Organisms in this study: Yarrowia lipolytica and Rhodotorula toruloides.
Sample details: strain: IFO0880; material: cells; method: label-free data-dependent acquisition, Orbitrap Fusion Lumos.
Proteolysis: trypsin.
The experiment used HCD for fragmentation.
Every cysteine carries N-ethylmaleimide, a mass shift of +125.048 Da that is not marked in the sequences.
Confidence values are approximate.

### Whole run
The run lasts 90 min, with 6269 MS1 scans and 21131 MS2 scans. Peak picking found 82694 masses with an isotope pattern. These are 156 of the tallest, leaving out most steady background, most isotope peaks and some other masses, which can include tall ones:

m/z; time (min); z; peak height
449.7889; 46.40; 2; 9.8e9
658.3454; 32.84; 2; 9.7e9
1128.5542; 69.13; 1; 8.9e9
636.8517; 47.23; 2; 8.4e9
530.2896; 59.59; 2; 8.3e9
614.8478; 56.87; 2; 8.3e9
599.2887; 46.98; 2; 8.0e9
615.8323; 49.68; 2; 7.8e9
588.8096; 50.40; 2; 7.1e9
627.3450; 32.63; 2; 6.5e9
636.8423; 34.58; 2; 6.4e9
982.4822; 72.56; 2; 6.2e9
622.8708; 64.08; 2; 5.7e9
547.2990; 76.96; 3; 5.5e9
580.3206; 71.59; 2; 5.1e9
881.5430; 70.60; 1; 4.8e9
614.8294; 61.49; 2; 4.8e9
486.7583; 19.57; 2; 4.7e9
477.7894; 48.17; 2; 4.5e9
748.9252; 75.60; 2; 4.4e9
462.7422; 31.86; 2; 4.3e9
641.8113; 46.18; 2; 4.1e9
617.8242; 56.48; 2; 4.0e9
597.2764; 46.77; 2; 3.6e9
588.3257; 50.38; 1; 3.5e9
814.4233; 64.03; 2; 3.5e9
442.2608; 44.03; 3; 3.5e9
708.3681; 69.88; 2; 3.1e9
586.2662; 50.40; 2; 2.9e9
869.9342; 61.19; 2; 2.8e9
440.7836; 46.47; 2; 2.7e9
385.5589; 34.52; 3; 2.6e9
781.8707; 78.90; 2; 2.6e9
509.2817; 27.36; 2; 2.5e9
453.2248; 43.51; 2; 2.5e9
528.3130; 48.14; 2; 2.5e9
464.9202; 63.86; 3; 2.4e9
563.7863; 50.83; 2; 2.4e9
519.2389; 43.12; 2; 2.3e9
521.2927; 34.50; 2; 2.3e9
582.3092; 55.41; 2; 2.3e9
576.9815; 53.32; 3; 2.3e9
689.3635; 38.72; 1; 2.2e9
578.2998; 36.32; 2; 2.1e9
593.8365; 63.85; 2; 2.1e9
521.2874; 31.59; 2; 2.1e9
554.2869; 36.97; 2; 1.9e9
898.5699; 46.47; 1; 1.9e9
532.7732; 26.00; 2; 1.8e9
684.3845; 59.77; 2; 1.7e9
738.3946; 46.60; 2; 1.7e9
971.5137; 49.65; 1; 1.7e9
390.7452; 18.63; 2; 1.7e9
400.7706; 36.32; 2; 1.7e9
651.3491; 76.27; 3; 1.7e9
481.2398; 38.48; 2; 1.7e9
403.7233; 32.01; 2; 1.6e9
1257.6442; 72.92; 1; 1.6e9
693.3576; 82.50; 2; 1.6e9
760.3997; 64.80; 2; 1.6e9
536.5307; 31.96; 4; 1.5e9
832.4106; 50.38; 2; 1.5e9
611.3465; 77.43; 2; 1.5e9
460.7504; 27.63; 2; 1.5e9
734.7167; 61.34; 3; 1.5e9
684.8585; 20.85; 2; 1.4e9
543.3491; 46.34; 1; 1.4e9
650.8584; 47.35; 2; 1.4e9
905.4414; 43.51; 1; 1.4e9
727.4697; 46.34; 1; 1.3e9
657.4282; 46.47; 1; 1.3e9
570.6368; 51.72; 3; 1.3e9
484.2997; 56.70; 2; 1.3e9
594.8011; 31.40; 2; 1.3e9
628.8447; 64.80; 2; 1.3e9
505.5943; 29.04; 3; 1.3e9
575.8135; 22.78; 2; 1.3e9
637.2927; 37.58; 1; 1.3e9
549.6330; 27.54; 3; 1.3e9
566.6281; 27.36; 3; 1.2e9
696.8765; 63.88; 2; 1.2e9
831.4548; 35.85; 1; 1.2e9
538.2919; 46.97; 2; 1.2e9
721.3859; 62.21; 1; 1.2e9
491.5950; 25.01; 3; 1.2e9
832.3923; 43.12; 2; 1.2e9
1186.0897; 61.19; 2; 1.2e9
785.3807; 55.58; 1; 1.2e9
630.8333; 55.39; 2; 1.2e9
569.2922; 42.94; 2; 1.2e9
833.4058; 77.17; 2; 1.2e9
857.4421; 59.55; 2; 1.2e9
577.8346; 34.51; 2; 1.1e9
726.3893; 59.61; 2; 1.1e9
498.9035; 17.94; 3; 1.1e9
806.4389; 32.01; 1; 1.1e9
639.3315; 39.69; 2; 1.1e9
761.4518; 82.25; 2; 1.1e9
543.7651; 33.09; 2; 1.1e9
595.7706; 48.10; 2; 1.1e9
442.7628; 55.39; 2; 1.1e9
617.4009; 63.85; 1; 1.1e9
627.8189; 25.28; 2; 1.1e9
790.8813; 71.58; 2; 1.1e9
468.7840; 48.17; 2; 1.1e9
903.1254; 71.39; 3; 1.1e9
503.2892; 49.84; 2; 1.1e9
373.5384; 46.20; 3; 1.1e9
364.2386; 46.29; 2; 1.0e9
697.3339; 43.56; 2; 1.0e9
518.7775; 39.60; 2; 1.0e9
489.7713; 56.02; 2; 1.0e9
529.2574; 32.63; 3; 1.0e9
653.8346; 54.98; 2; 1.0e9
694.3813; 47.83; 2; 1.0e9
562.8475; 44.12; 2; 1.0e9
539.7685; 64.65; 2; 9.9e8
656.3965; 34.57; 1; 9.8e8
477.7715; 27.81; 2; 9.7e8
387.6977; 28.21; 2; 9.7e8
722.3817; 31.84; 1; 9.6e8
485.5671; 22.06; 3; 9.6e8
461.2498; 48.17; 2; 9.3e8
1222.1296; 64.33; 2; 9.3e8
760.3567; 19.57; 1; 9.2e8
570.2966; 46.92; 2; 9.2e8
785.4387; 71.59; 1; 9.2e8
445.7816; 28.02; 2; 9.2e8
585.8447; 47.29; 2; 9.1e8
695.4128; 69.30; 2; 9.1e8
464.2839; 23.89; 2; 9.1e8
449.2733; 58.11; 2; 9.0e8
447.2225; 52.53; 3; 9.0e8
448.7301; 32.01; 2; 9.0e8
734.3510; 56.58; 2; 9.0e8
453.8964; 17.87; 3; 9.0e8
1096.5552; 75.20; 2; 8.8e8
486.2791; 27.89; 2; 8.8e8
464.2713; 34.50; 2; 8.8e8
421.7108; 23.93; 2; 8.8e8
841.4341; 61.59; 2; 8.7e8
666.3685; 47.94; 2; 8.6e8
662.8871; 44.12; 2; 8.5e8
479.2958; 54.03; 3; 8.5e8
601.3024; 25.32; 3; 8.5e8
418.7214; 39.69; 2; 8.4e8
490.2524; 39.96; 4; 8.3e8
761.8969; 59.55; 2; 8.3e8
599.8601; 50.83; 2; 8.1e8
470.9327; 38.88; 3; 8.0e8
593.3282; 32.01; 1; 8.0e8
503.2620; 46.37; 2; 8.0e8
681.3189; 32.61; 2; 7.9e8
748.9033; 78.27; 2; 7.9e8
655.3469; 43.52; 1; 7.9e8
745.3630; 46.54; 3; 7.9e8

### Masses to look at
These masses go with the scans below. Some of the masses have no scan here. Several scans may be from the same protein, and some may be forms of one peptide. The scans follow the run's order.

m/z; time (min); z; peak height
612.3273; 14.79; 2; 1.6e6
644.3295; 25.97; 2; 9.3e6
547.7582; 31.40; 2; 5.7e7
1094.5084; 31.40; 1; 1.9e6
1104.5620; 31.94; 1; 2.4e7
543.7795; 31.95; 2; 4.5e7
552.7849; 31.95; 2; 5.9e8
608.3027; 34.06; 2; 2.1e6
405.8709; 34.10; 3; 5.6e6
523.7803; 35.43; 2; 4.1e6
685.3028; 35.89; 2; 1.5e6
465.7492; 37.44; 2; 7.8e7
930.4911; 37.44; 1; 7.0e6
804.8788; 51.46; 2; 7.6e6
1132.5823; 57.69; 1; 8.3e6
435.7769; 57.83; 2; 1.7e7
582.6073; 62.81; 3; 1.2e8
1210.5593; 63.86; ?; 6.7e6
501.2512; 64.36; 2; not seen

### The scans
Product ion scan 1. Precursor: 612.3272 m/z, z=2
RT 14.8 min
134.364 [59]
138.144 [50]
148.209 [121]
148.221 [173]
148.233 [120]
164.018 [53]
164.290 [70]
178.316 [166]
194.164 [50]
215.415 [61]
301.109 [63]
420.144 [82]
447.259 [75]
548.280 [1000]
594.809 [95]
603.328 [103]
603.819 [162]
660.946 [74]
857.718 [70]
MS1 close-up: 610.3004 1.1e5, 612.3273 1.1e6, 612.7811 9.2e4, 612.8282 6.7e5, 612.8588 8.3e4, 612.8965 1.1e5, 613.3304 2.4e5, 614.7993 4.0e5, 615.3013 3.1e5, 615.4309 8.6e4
Candidate: unknown

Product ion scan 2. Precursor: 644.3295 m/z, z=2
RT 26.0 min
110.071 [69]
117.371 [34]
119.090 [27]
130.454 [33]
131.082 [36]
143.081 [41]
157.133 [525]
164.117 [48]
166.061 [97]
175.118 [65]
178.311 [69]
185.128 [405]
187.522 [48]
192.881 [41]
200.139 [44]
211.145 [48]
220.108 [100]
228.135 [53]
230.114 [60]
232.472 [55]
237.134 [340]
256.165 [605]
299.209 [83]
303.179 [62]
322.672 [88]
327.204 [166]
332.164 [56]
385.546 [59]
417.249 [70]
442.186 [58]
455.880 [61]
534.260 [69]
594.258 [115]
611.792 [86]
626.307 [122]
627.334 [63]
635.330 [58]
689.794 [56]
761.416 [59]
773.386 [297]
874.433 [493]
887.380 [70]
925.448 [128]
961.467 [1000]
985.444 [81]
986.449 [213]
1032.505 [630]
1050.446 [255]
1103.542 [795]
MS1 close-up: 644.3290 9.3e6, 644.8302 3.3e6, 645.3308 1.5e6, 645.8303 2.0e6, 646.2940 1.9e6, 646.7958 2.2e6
Candidate: AIAASTEPETAAR [confident]
From: Thiamine biosynthetic bifunctional enzyme Thi4 (AAT19DRAFT_16213, A0A2T0A648)
Matched peaks:
m/z 961.467: y9
m/z 1103.542: y11
m/z 1032.505: y10
m/z 256.165: b3
m/z 157.133: a2
m/z 874.433: y8
m/z 185.128: b2
m/z 773.386: y7
m/z 327.204: b4
m/z 626.307: b7-H2O
m/z 322.672: y6 2+
m/z 299.209: a4
m/z 175.118: y1
m/z 230.114: int. AAS
m/z 635.330: p-H2O 2+
m/z 143.081: int. AA

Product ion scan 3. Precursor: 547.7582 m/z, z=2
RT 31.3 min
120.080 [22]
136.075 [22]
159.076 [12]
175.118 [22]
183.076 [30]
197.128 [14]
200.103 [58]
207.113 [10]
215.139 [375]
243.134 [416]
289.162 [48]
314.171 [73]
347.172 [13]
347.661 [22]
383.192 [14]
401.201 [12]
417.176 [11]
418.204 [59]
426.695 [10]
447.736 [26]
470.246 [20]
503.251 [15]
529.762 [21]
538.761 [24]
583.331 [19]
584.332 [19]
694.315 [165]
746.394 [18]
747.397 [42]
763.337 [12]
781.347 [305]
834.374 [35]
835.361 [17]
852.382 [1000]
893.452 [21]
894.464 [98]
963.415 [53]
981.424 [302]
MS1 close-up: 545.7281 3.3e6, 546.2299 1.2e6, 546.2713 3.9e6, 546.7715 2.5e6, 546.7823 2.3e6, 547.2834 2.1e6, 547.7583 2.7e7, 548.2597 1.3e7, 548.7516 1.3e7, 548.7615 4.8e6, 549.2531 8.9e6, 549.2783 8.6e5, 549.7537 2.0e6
Candidate: IEASFEENR [confident]
From: V-type proton ATPase subunit G (FGENESH: predicted gene_9.102, A0A0K3CKD6)
Matched peaks:
m/z 852.382: y7
m/z 243.134: b2
m/z 215.139: a2
m/z 781.347: y6
m/z 981.424: y8
m/z 694.315: y5
m/z 314.171: b3
m/z 418.204: y3
m/z 963.415: y8-H2O
m/z 289.162: y2
m/z 834.374: y7-H2O
m/z 175.118: y1
m/z 120.080: Imm-F
m/z 347.661: y5 2+
m/z 835.361: y7-NH3
m/z 383.192: b4-H2O
m/z 763.337: y6-H2O
m/z 401.201: b4
m/z 159.076: int. AS
m/z 426.695: y7 2+

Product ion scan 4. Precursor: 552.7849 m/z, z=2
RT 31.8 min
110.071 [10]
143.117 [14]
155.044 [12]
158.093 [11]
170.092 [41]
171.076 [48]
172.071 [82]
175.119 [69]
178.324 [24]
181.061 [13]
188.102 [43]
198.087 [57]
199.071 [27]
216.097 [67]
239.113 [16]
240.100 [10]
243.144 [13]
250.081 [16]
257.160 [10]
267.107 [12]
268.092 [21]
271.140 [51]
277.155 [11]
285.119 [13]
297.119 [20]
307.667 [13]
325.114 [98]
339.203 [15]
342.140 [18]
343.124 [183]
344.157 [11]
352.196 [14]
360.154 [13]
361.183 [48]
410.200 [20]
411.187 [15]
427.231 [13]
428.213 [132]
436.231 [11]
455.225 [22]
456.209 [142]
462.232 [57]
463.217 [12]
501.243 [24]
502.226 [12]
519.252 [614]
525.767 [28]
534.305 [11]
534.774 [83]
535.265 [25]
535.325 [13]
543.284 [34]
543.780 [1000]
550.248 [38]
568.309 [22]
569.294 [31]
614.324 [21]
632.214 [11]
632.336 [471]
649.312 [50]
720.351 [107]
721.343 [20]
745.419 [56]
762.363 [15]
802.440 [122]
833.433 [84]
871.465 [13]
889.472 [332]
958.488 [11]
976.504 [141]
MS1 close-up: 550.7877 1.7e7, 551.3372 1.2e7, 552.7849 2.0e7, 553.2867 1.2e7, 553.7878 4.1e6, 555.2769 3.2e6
Candidate: QSSGLLGTGER [confident]
From: T-complex protein 1 subunit alpha (FGENESH: predicted gene_7.140, A0A0K3CDU1)
Matched peaks:
m/z 543.780: p-H2O 2+
m/z 519.252: y5
m/z 632.336: y6
m/z 889.472: y9
m/z 343.124: b4-NH3
m/z 456.209: b5-NH3
m/z 976.504: y10
m/z 802.440: y8
m/z 175.119: y1
m/z 216.097: b2
m/z 198.087: b2-H2O
m/z 462.232: y4
m/z 745.419: y7
m/z 361.183: y3
m/z 188.102: a2
m/z 569.294: b6-NH3
m/z 199.071: b2-NH3
m/z 501.243: y5-H2O
m/z 455.225: b5-H2O
m/z 568.309: b6-H2O
m/z 614.324: y6-H2O
m/z 342.140: b4-H2O
m/z 307.667: y6-H2O 2+
m/z 871.465: y9-H2O
m/z 360.154: b4
m/z 285.119: b3-H2O
m/z 502.226: y5-NH3
m/z 344.157: y3-NH3
m/z 958.488: y10-H2O
m/z 158.093: y1-NH3
m/z 436.231: y9-H2O 2+

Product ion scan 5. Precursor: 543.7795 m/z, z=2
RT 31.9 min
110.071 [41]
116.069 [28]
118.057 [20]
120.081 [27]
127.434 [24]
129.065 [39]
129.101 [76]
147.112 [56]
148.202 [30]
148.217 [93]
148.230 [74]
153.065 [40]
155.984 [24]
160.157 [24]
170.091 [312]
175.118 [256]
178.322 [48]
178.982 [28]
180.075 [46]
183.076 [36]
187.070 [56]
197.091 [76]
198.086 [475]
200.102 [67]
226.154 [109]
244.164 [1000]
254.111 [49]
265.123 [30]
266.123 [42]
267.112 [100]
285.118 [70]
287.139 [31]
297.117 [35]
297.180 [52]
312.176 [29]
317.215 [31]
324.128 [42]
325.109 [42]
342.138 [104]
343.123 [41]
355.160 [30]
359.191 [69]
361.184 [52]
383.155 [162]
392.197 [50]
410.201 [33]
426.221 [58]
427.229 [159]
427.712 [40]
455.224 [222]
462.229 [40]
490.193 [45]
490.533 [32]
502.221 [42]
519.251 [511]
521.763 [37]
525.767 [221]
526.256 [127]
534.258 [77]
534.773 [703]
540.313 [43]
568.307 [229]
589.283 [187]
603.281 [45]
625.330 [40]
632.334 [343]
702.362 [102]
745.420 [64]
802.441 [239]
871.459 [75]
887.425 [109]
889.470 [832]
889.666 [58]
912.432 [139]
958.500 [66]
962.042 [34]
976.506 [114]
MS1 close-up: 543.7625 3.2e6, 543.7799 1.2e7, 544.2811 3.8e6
Relative to scan 4, this peptide measures about 18.01 Da lighter. Recurring here: that scan's y1, y3, y4, y5, y6, y7, y8 and y9. Shifted by that mass: that scan's b2 to 198.086, b4 to 342.138, y10 to 958.500.
Candidate: QS(-h2o)SGLLGTGER [probable]
From: T-complex protein 1 subunit alpha (FGENESH: predicted gene_7.140, A0A0K3CDU1)
Matched peaks:
m/z 889.470: y9
m/z 534.773: p-H2O 2+
m/z 519.251: y5
m/z 198.086: b2
m/z 632.334: y6
m/z 170.091: a2
m/z 175.118: y1
m/z 802.441: y8
m/z 568.307: b6
m/z 455.224: b5
m/z 427.229: a5
m/z 912.432: b10
m/z 342.138: b4
m/z 267.112: b3-H2O
m/z 871.459: y9-H2O
m/z 285.118: b3
m/z 958.500: y10
m/z 745.420: y7
m/z 187.070: int. GE
m/z 361.184: y3
m/z 180.075: b2-H2O
m/z 540.313: a6
m/z 325.109: b4-NH3
m/z 502.221: y5-NH3
m/z 324.128: b4-H2O
m/z 462.229: y4
m/z 625.330: b7
m/z 287.139: y2-NH3

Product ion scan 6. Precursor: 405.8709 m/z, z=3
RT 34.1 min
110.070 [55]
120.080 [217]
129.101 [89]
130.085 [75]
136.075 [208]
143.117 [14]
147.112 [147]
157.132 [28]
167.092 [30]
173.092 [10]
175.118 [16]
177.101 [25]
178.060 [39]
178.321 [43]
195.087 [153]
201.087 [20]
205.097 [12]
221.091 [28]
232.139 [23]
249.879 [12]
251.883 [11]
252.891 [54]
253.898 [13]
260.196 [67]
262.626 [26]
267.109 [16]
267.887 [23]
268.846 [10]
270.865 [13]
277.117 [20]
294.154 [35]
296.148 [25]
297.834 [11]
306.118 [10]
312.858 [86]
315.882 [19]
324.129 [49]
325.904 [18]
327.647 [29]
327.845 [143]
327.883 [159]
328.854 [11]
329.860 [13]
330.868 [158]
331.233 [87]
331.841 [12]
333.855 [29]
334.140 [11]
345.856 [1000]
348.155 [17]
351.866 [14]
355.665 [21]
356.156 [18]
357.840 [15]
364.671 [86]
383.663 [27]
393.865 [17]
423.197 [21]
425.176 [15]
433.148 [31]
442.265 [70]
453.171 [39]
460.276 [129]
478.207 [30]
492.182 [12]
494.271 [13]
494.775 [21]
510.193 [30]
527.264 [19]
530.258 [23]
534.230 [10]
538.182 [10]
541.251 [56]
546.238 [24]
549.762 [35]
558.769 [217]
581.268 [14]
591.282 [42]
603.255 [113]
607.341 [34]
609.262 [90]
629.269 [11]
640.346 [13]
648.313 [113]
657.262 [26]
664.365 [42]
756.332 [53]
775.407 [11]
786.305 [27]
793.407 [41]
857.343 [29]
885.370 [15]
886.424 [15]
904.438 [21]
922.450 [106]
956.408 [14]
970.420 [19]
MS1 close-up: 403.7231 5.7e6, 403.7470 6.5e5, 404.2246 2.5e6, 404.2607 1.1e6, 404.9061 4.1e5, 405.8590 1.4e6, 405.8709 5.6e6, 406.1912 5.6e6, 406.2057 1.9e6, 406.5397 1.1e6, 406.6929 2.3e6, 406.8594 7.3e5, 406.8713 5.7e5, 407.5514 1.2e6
Candidate: VGHEEGFEALK [confident]
From: ATPase, AFG1-like protein (Rt10032_c19g6177, A0A511KP65)
Matched peaks:
m/z 558.769: y10 2+
m/z 120.080: Imm-F
m/z 147.112: y1
m/z 460.276: y4
m/z 922.450: y8
m/z 609.262: b6
m/z 129.101: a2
m/z 331.233: y3
m/z 130.085: y1-NH3
m/z 442.265: y4-H2O
m/z 260.196: y2
m/z 110.070: Imm-H
m/z 756.332: b7
m/z 324.129: int. GHE
m/z 664.365: y6
m/z 793.407: y7
m/z 453.171: int. GHEE
m/z 549.762: y10-H2O 2+
m/z 294.154: b3
m/z 607.341: y5
m/z 530.258: y9 2+
m/z 904.438: y8-H2O
m/z 423.197: b4
m/z 348.155: int. FEA
m/z 885.370: b8
m/z 956.408: b9
m/z 581.268: a6
m/z 334.140: int. EGF
m/z 534.230: b5-H2O
m/z 306.118: int. GHE-H2O

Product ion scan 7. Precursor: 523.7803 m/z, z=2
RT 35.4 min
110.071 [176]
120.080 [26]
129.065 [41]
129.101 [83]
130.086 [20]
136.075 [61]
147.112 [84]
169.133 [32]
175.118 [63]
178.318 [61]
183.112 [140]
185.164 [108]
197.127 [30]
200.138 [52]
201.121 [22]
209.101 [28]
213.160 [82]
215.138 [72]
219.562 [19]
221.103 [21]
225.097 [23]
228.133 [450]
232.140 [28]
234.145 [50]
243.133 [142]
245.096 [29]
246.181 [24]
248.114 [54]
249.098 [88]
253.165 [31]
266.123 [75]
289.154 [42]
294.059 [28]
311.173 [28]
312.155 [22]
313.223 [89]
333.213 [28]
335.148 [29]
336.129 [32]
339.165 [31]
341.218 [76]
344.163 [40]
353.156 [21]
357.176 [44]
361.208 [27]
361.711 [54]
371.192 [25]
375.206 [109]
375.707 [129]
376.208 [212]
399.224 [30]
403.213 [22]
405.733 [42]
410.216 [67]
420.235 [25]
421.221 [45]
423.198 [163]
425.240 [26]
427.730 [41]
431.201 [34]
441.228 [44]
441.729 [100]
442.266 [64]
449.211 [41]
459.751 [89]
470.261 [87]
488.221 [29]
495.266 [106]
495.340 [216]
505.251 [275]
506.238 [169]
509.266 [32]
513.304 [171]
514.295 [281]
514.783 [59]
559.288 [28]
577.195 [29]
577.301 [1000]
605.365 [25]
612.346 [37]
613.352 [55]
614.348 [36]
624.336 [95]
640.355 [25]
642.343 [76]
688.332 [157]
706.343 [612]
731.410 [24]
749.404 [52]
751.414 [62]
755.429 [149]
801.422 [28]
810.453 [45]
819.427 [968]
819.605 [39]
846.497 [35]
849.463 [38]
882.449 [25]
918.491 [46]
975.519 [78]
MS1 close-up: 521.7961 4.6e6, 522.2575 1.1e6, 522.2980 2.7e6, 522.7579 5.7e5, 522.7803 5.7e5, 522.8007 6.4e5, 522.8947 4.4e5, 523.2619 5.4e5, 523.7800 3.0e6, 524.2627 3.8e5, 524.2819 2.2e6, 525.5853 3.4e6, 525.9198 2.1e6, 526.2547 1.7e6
Candidate: AGVLEPM(ox)VSK [confident]
From: T-complex protein 1 subunit alpha (FGENESH: predicted gene_7.140, A0A0K3CDU1)
Matched peaks:
m/z 577.301: y5
m/z 819.427: y7
m/z 706.343: y6
m/z 228.133: b3
m/z 513.304: y5-CH4SO
m/z 688.332: y6-H2O
m/z 755.429: y7-CH4SO
m/z 243.133: int. LE
m/z 185.164: int. VL-CO
m/z 313.223: a4
m/z 459.751: y8 2+
m/z 470.261: b5
m/z 147.112: y1
m/z 129.101: y1-H2O
m/z 213.160: int. VL
m/z 975.519: y9
m/z 341.218: b4
m/z 642.343: y6-CH4SO
m/z 215.138: int. LE-CO
m/z 410.216: y7 2+
m/z 442.266: a5
m/z 200.138: a3
m/z 234.145: y2
m/z 918.491: y8
m/z 289.154: y5 2+
m/z 129.065: b2
m/z 344.163: int. PM(ox)V
m/z 399.224: int. GVLE
m/z 245.096: int. PM(ox)
m/z 333.213: y3
m/z 801.422: y7-H2O
m/z 559.288: y5-H2O
m/z 130.086: y1-NH3

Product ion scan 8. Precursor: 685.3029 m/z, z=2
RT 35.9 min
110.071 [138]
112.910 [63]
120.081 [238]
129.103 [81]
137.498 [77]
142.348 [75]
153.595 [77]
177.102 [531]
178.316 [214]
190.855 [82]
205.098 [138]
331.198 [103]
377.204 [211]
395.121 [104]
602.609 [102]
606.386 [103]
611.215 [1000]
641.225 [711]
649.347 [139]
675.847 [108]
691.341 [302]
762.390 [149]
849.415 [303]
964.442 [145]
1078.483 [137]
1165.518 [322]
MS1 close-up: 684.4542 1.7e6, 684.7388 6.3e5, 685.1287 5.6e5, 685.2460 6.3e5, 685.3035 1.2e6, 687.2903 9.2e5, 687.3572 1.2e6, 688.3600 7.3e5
Candidate: GFSNN(deam)SAWQTEK [probable]
From: NADH dehydrogenase [ubiquinone] 1 alpha subcomplex subunit 1 (AAT19DRAFT_15987, A0A2T0A5D5)
Matched peaks:
m/z 177.102: a2
m/z 1165.518: y10
m/z 849.415: y7
m/z 691.341: y5
m/z 120.081: Imm-F
m/z 377.204: y3
m/z 964.442: y8
m/z 205.098: b2
m/z 1078.483: y9
m/z 129.103: y1-H2O

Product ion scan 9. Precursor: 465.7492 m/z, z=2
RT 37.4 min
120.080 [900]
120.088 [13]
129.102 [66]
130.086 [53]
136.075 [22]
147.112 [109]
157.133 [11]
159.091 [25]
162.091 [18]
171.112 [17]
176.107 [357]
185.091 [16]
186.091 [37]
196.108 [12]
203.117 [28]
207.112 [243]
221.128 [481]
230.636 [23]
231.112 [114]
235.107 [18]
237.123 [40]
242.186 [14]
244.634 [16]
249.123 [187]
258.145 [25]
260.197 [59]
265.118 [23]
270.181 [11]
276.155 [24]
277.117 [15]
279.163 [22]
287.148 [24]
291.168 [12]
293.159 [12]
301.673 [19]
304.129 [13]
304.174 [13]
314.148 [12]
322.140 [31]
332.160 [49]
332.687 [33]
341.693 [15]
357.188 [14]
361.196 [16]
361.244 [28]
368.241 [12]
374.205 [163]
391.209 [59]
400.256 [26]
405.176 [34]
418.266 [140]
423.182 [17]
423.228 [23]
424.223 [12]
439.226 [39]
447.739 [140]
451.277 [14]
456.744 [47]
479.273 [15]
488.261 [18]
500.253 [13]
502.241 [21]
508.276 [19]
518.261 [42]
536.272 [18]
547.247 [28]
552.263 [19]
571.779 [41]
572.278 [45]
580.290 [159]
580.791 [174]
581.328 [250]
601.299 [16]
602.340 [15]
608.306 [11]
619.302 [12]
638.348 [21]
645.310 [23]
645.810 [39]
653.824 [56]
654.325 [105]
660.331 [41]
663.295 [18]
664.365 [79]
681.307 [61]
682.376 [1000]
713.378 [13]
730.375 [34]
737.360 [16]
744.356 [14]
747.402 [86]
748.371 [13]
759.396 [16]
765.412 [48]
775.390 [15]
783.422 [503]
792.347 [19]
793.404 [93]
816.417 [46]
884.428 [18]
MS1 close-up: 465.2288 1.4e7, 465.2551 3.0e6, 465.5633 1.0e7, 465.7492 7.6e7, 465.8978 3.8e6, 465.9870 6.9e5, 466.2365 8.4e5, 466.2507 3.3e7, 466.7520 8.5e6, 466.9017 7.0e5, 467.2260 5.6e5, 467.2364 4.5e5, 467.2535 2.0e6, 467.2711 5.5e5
Candidate: FTTYGTLK [confident]
From: BY PROTMAP: gi|342319466|gb|EGU11414.1| DUF89 domain-containing protein [Rhodotorula glutinis ATCC 204091] (FGENESH: predicted gene_13.68, A0A0K3CNW3)
Matched peaks:
m/z 682.376: y6
m/z 120.080: Imm-F
m/z 783.422: y7
m/z 221.128: a2
m/z 581.328: y5
m/z 249.123: b2
m/z 418.266: y4
m/z 231.112: b2-H2O
m/z 147.112: y1
m/z 664.365: y6-H2O
m/z 129.102: y1-H2O
m/z 260.197: y2
m/z 130.086: y1-NH3
m/z 332.160: b3-H2O
m/z 765.412: y7-H2O
m/z 456.744: p-H2O 2+
m/z 237.123: int. TY-CO
m/z 332.687: y6-H2O 2+
m/z 322.140: int. TYG
m/z 361.244: y3
m/z 400.256: y4-H2O
m/z 265.118: int. TY
m/z 136.075: Imm-Y
m/z 341.693: y6 2+
m/z 242.186: y2-H2O
m/z 304.129: int. TYG-H2O
m/z 291.168: y5 2+
Further peaks fit a co-eluting peptide: SFRPPQEEFEK [z=3] - b2 235.107, y2 276.155, b3 391.209, b4 488.261, y4 552.263, y5 681.307

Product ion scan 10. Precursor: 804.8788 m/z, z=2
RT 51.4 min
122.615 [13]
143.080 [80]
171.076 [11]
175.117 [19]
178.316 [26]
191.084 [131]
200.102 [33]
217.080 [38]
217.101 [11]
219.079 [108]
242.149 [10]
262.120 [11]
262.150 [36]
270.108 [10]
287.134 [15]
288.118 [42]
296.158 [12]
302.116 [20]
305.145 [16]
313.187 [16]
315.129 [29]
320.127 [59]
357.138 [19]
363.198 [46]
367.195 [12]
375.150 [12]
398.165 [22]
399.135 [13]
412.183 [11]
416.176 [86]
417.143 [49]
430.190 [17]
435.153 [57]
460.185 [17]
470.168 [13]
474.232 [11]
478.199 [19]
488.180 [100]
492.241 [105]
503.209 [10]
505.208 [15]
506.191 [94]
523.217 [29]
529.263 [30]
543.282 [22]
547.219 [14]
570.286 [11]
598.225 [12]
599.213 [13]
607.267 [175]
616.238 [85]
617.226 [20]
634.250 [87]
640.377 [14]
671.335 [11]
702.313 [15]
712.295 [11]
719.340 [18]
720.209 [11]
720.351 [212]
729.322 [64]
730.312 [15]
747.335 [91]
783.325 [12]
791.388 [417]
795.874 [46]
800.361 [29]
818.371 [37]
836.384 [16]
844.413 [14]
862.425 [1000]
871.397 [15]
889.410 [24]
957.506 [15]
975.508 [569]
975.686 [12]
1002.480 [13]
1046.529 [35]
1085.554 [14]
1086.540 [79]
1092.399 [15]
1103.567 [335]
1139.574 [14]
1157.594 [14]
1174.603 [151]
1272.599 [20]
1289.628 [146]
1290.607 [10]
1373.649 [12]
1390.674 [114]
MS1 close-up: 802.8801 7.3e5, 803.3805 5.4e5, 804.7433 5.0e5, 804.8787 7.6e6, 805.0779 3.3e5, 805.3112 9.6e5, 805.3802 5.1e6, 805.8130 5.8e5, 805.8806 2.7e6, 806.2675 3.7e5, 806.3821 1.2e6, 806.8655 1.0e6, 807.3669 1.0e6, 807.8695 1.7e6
Candidate: TDASVSSPALTEADSR isolated at M+2 [probable]
From: Zinc finger, C3HC-like protein (Rt10032_c13g5104, A0A511KL35)
Matched peaks:
m/z 862.425: y8
m/z 791.388: y7
m/z 1390.674: y14
m/z 288.118: b3
m/z 217.080: b2
m/z 262.150: y2
m/z 175.117: y1
m/z 357.138: b4-H2O
m/z 844.413: y8-H2O
m/z 1373.649: y14-NH3
m/z 375.150: b4
m/z 270.108: b3-H2O

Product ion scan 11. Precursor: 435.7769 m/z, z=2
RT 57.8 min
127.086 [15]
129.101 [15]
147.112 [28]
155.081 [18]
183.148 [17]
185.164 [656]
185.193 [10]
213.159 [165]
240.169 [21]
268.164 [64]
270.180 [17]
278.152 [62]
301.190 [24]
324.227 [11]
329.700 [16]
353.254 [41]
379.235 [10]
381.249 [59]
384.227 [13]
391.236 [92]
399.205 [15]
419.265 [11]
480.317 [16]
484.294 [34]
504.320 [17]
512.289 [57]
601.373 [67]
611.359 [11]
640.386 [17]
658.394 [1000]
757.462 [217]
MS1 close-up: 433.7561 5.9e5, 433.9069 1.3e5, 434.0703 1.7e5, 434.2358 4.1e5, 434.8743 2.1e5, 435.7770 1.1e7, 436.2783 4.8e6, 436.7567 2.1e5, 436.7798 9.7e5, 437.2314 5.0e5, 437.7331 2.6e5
Candidate: LVGPILMK [confident]
From: RHTO0S30e00474g1_1 (RHTO0S_30e00474g, A0A061BI94)
Matched peaks:
m/z 658.394: y6
m/z 185.164: a2
m/z 757.462: y7
m/z 213.159: b2
m/z 391.236: y3
m/z 601.373: y5
m/z 268.164: int. GPI
m/z 278.152: y2
m/z 381.249: int. GPIL
m/z 147.112: y1
m/z 301.190: y5 2+
m/z 155.081: int. GP
m/z 270.180: b3
m/z 504.320: y4
m/z 480.317: b5
m/z 329.700: y6 2+
m/z 129.101: y1-H2O
m/z 127.086: int. GP-CO
m/z 324.227: int. PIL
m/z 379.235: y7 2+

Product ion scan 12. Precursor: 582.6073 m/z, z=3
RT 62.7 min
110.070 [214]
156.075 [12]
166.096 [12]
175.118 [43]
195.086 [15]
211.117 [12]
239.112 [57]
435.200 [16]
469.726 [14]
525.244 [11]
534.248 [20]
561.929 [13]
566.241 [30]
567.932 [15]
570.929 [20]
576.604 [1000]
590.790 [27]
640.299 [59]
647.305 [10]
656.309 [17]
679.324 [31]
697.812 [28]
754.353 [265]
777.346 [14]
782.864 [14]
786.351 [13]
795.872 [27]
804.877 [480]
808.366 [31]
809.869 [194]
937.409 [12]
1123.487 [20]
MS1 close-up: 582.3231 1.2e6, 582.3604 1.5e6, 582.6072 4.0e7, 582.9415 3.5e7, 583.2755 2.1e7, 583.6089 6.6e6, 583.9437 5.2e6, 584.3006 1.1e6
Candidate: HTLDRWEELMMER [confident]
From: NADH dehydrogenase [ubiquinone] 1 alpha subcomplex subunit 1 (AAT19DRAFT_15987, A0A2T0A5D5)
Matched peaks:
m/z 576.604: p-H2O 3+
m/z 804.877: y12 2+
m/z 754.353: y11 2+
m/z 110.070: Imm-H
m/z 640.299: y9 2+
m/z 239.112: b2
m/z 175.118: y1
m/z 808.366: y6
m/z 679.324: y5
m/z 566.241: y4
m/z 697.812: y10 2+
m/z 590.790: b9 2+
m/z 795.872: y12-H2O 2+
m/z 534.248: b8 2+
m/z 1123.487: y8
m/z 656.309: b10 2+
m/z 435.200: y3
m/z 777.346: b12-H2O 2+
m/z 469.726: b7 2+
m/z 786.351: b12 2+
m/z 937.409: y7
m/z 211.117: a2
m/z 525.244: b8-H2O 2+
m/z 647.305: b10-H2O 2+

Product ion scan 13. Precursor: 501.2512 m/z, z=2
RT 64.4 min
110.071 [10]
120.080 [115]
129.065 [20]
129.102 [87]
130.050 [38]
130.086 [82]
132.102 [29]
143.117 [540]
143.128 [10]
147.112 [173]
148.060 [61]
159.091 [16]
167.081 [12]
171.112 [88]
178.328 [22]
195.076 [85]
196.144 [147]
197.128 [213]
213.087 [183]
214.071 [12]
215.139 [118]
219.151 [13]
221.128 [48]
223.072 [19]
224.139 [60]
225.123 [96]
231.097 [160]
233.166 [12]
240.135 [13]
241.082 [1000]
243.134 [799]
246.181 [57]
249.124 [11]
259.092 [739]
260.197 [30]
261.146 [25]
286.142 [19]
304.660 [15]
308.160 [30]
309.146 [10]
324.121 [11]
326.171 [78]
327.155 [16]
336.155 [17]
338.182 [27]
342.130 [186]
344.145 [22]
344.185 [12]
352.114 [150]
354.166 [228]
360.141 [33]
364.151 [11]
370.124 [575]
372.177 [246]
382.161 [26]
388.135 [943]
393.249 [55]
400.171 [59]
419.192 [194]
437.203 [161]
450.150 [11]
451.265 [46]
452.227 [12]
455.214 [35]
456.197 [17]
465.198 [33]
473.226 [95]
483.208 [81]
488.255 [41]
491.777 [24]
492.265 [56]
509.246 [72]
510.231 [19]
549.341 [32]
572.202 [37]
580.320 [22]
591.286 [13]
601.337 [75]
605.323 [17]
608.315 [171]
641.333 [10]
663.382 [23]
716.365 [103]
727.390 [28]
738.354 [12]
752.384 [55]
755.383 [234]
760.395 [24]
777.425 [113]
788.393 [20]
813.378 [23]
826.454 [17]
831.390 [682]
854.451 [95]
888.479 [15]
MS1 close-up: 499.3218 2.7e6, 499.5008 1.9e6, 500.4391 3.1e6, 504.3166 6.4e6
Candidate: GIDDLCLK [confident]
From: T-complex protein 1 subunit alpha (FGENESH: predicted gene_7.140, A0A0K3CDU1)
Matched peaks:
m/z 831.390: y6
m/z 143.117: a2
m/z 147.112: y1
m/z 716.365: y5
m/z 171.112: b2
m/z 129.102: y1-H2O
m/z 130.086: y1-NH3
m/z 601.337: y4
m/z 488.255: y3
m/z 260.197: y2
m/z 813.378: y6-H2O
m/z 286.142: b3

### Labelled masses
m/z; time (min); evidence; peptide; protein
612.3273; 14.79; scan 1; unassigned; -
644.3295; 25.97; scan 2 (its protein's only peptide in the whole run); AIAASTEPETAAR; Thiamine biosynthetic bifunctional enzyme Thi4 (A0A2T0A648) (rests on one peptide)
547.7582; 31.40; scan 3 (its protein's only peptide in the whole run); IEASFEENR; V-type proton ATPase subunit G (A0A0K3CKD6) (rests on one peptide)
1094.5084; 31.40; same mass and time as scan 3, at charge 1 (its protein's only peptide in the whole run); IEASFEENR; V-type proton ATPase subunit G (A0A0K3CKD6) (rests on one peptide)
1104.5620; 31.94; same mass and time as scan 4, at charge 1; QSSGLLGTGER; T-complex protein 1 subunit alpha (A0A0K3CDU1)
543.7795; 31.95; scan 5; QS(-h2o)SGLLGTGER; T-complex protein 1 subunit alpha (A0A0K3CDU1)
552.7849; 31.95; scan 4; QSSGLLGTGER; T-complex protein 1 subunit alpha (A0A0K3CDU1)
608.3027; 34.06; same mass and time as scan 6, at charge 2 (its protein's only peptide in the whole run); VGHEEGFEALK; ATPase, AFG1-like protein (A0A511KP65) (rests on one peptide)
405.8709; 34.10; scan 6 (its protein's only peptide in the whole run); VGHEEGFEALK; ATPase, AFG1-like protein (A0A511KP65) (rests on one peptide)
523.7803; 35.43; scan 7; AGVLEPM(ox)VSK; T-complex protein 1 subunit alpha (A0A0K3CDU1)
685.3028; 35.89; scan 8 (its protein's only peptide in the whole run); GFSNN(deam)SAWQTEK; NADH dehydrogenase [ubiquinone] 1 alpha subcomplex subunit 1 (A0A2T0A5D5) (rests on one peptide)
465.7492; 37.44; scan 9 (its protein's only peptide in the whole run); FTTYGTLK; BY PROTMAP: gi|342319466|gb|EGU11414.1| DUF89 domain-containing protein [Rhodotorula glutinis ATCC 204091] (A0A0K3CNW3) (rests on one peptide)
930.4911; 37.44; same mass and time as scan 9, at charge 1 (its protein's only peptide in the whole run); FTTYGTLK; BY PROTMAP: gi|342319466|gb|EGU11414.1| DUF89 domain-containing protein [Rhodotorula glutinis ATCC 204091] (A0A0K3CNW3) (rests on one peptide)
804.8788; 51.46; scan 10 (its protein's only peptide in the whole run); TDASVSSPALTEADSR isolated at M+2; Zinc finger, C3HC-like protein (A0A511KL35) (rests on one peptide)
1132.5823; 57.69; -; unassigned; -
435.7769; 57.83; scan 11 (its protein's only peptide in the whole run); LVGPILMK; RHTO0S30e00474g1_1 (A0A061BI94) (rests on one peptide)
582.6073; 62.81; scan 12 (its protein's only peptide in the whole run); HTLDRWEELMMER; NADH dehydrogenase [ubiquinone] 1 alpha subcomplex subunit 1 (A0A2T0A5D5) (rests on one peptide)
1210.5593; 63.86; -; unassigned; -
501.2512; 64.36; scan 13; GIDDLCLK; T-complex protein 1 subunit alpha (A0A0K3CDU1)

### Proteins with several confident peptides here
- Scans 4, 5, 7 and 13: 3 peptides of T-complex protein 1 subunit alpha (FGENESH: predicted gene_7.140, A0A0K3CDU1). These scans cover residues 13-23, 303-310 and 516-525 of its 560 residues.
- Scans 8 and 12: 2 peptides of NADH dehydrogenase [ubiquinone] 1 alpha subcomplex subunit 1 (AAT19DRAFT_15987, A0A2T0A5D5). These scans cover residues 49-61 and 81-92 of its 104 residues.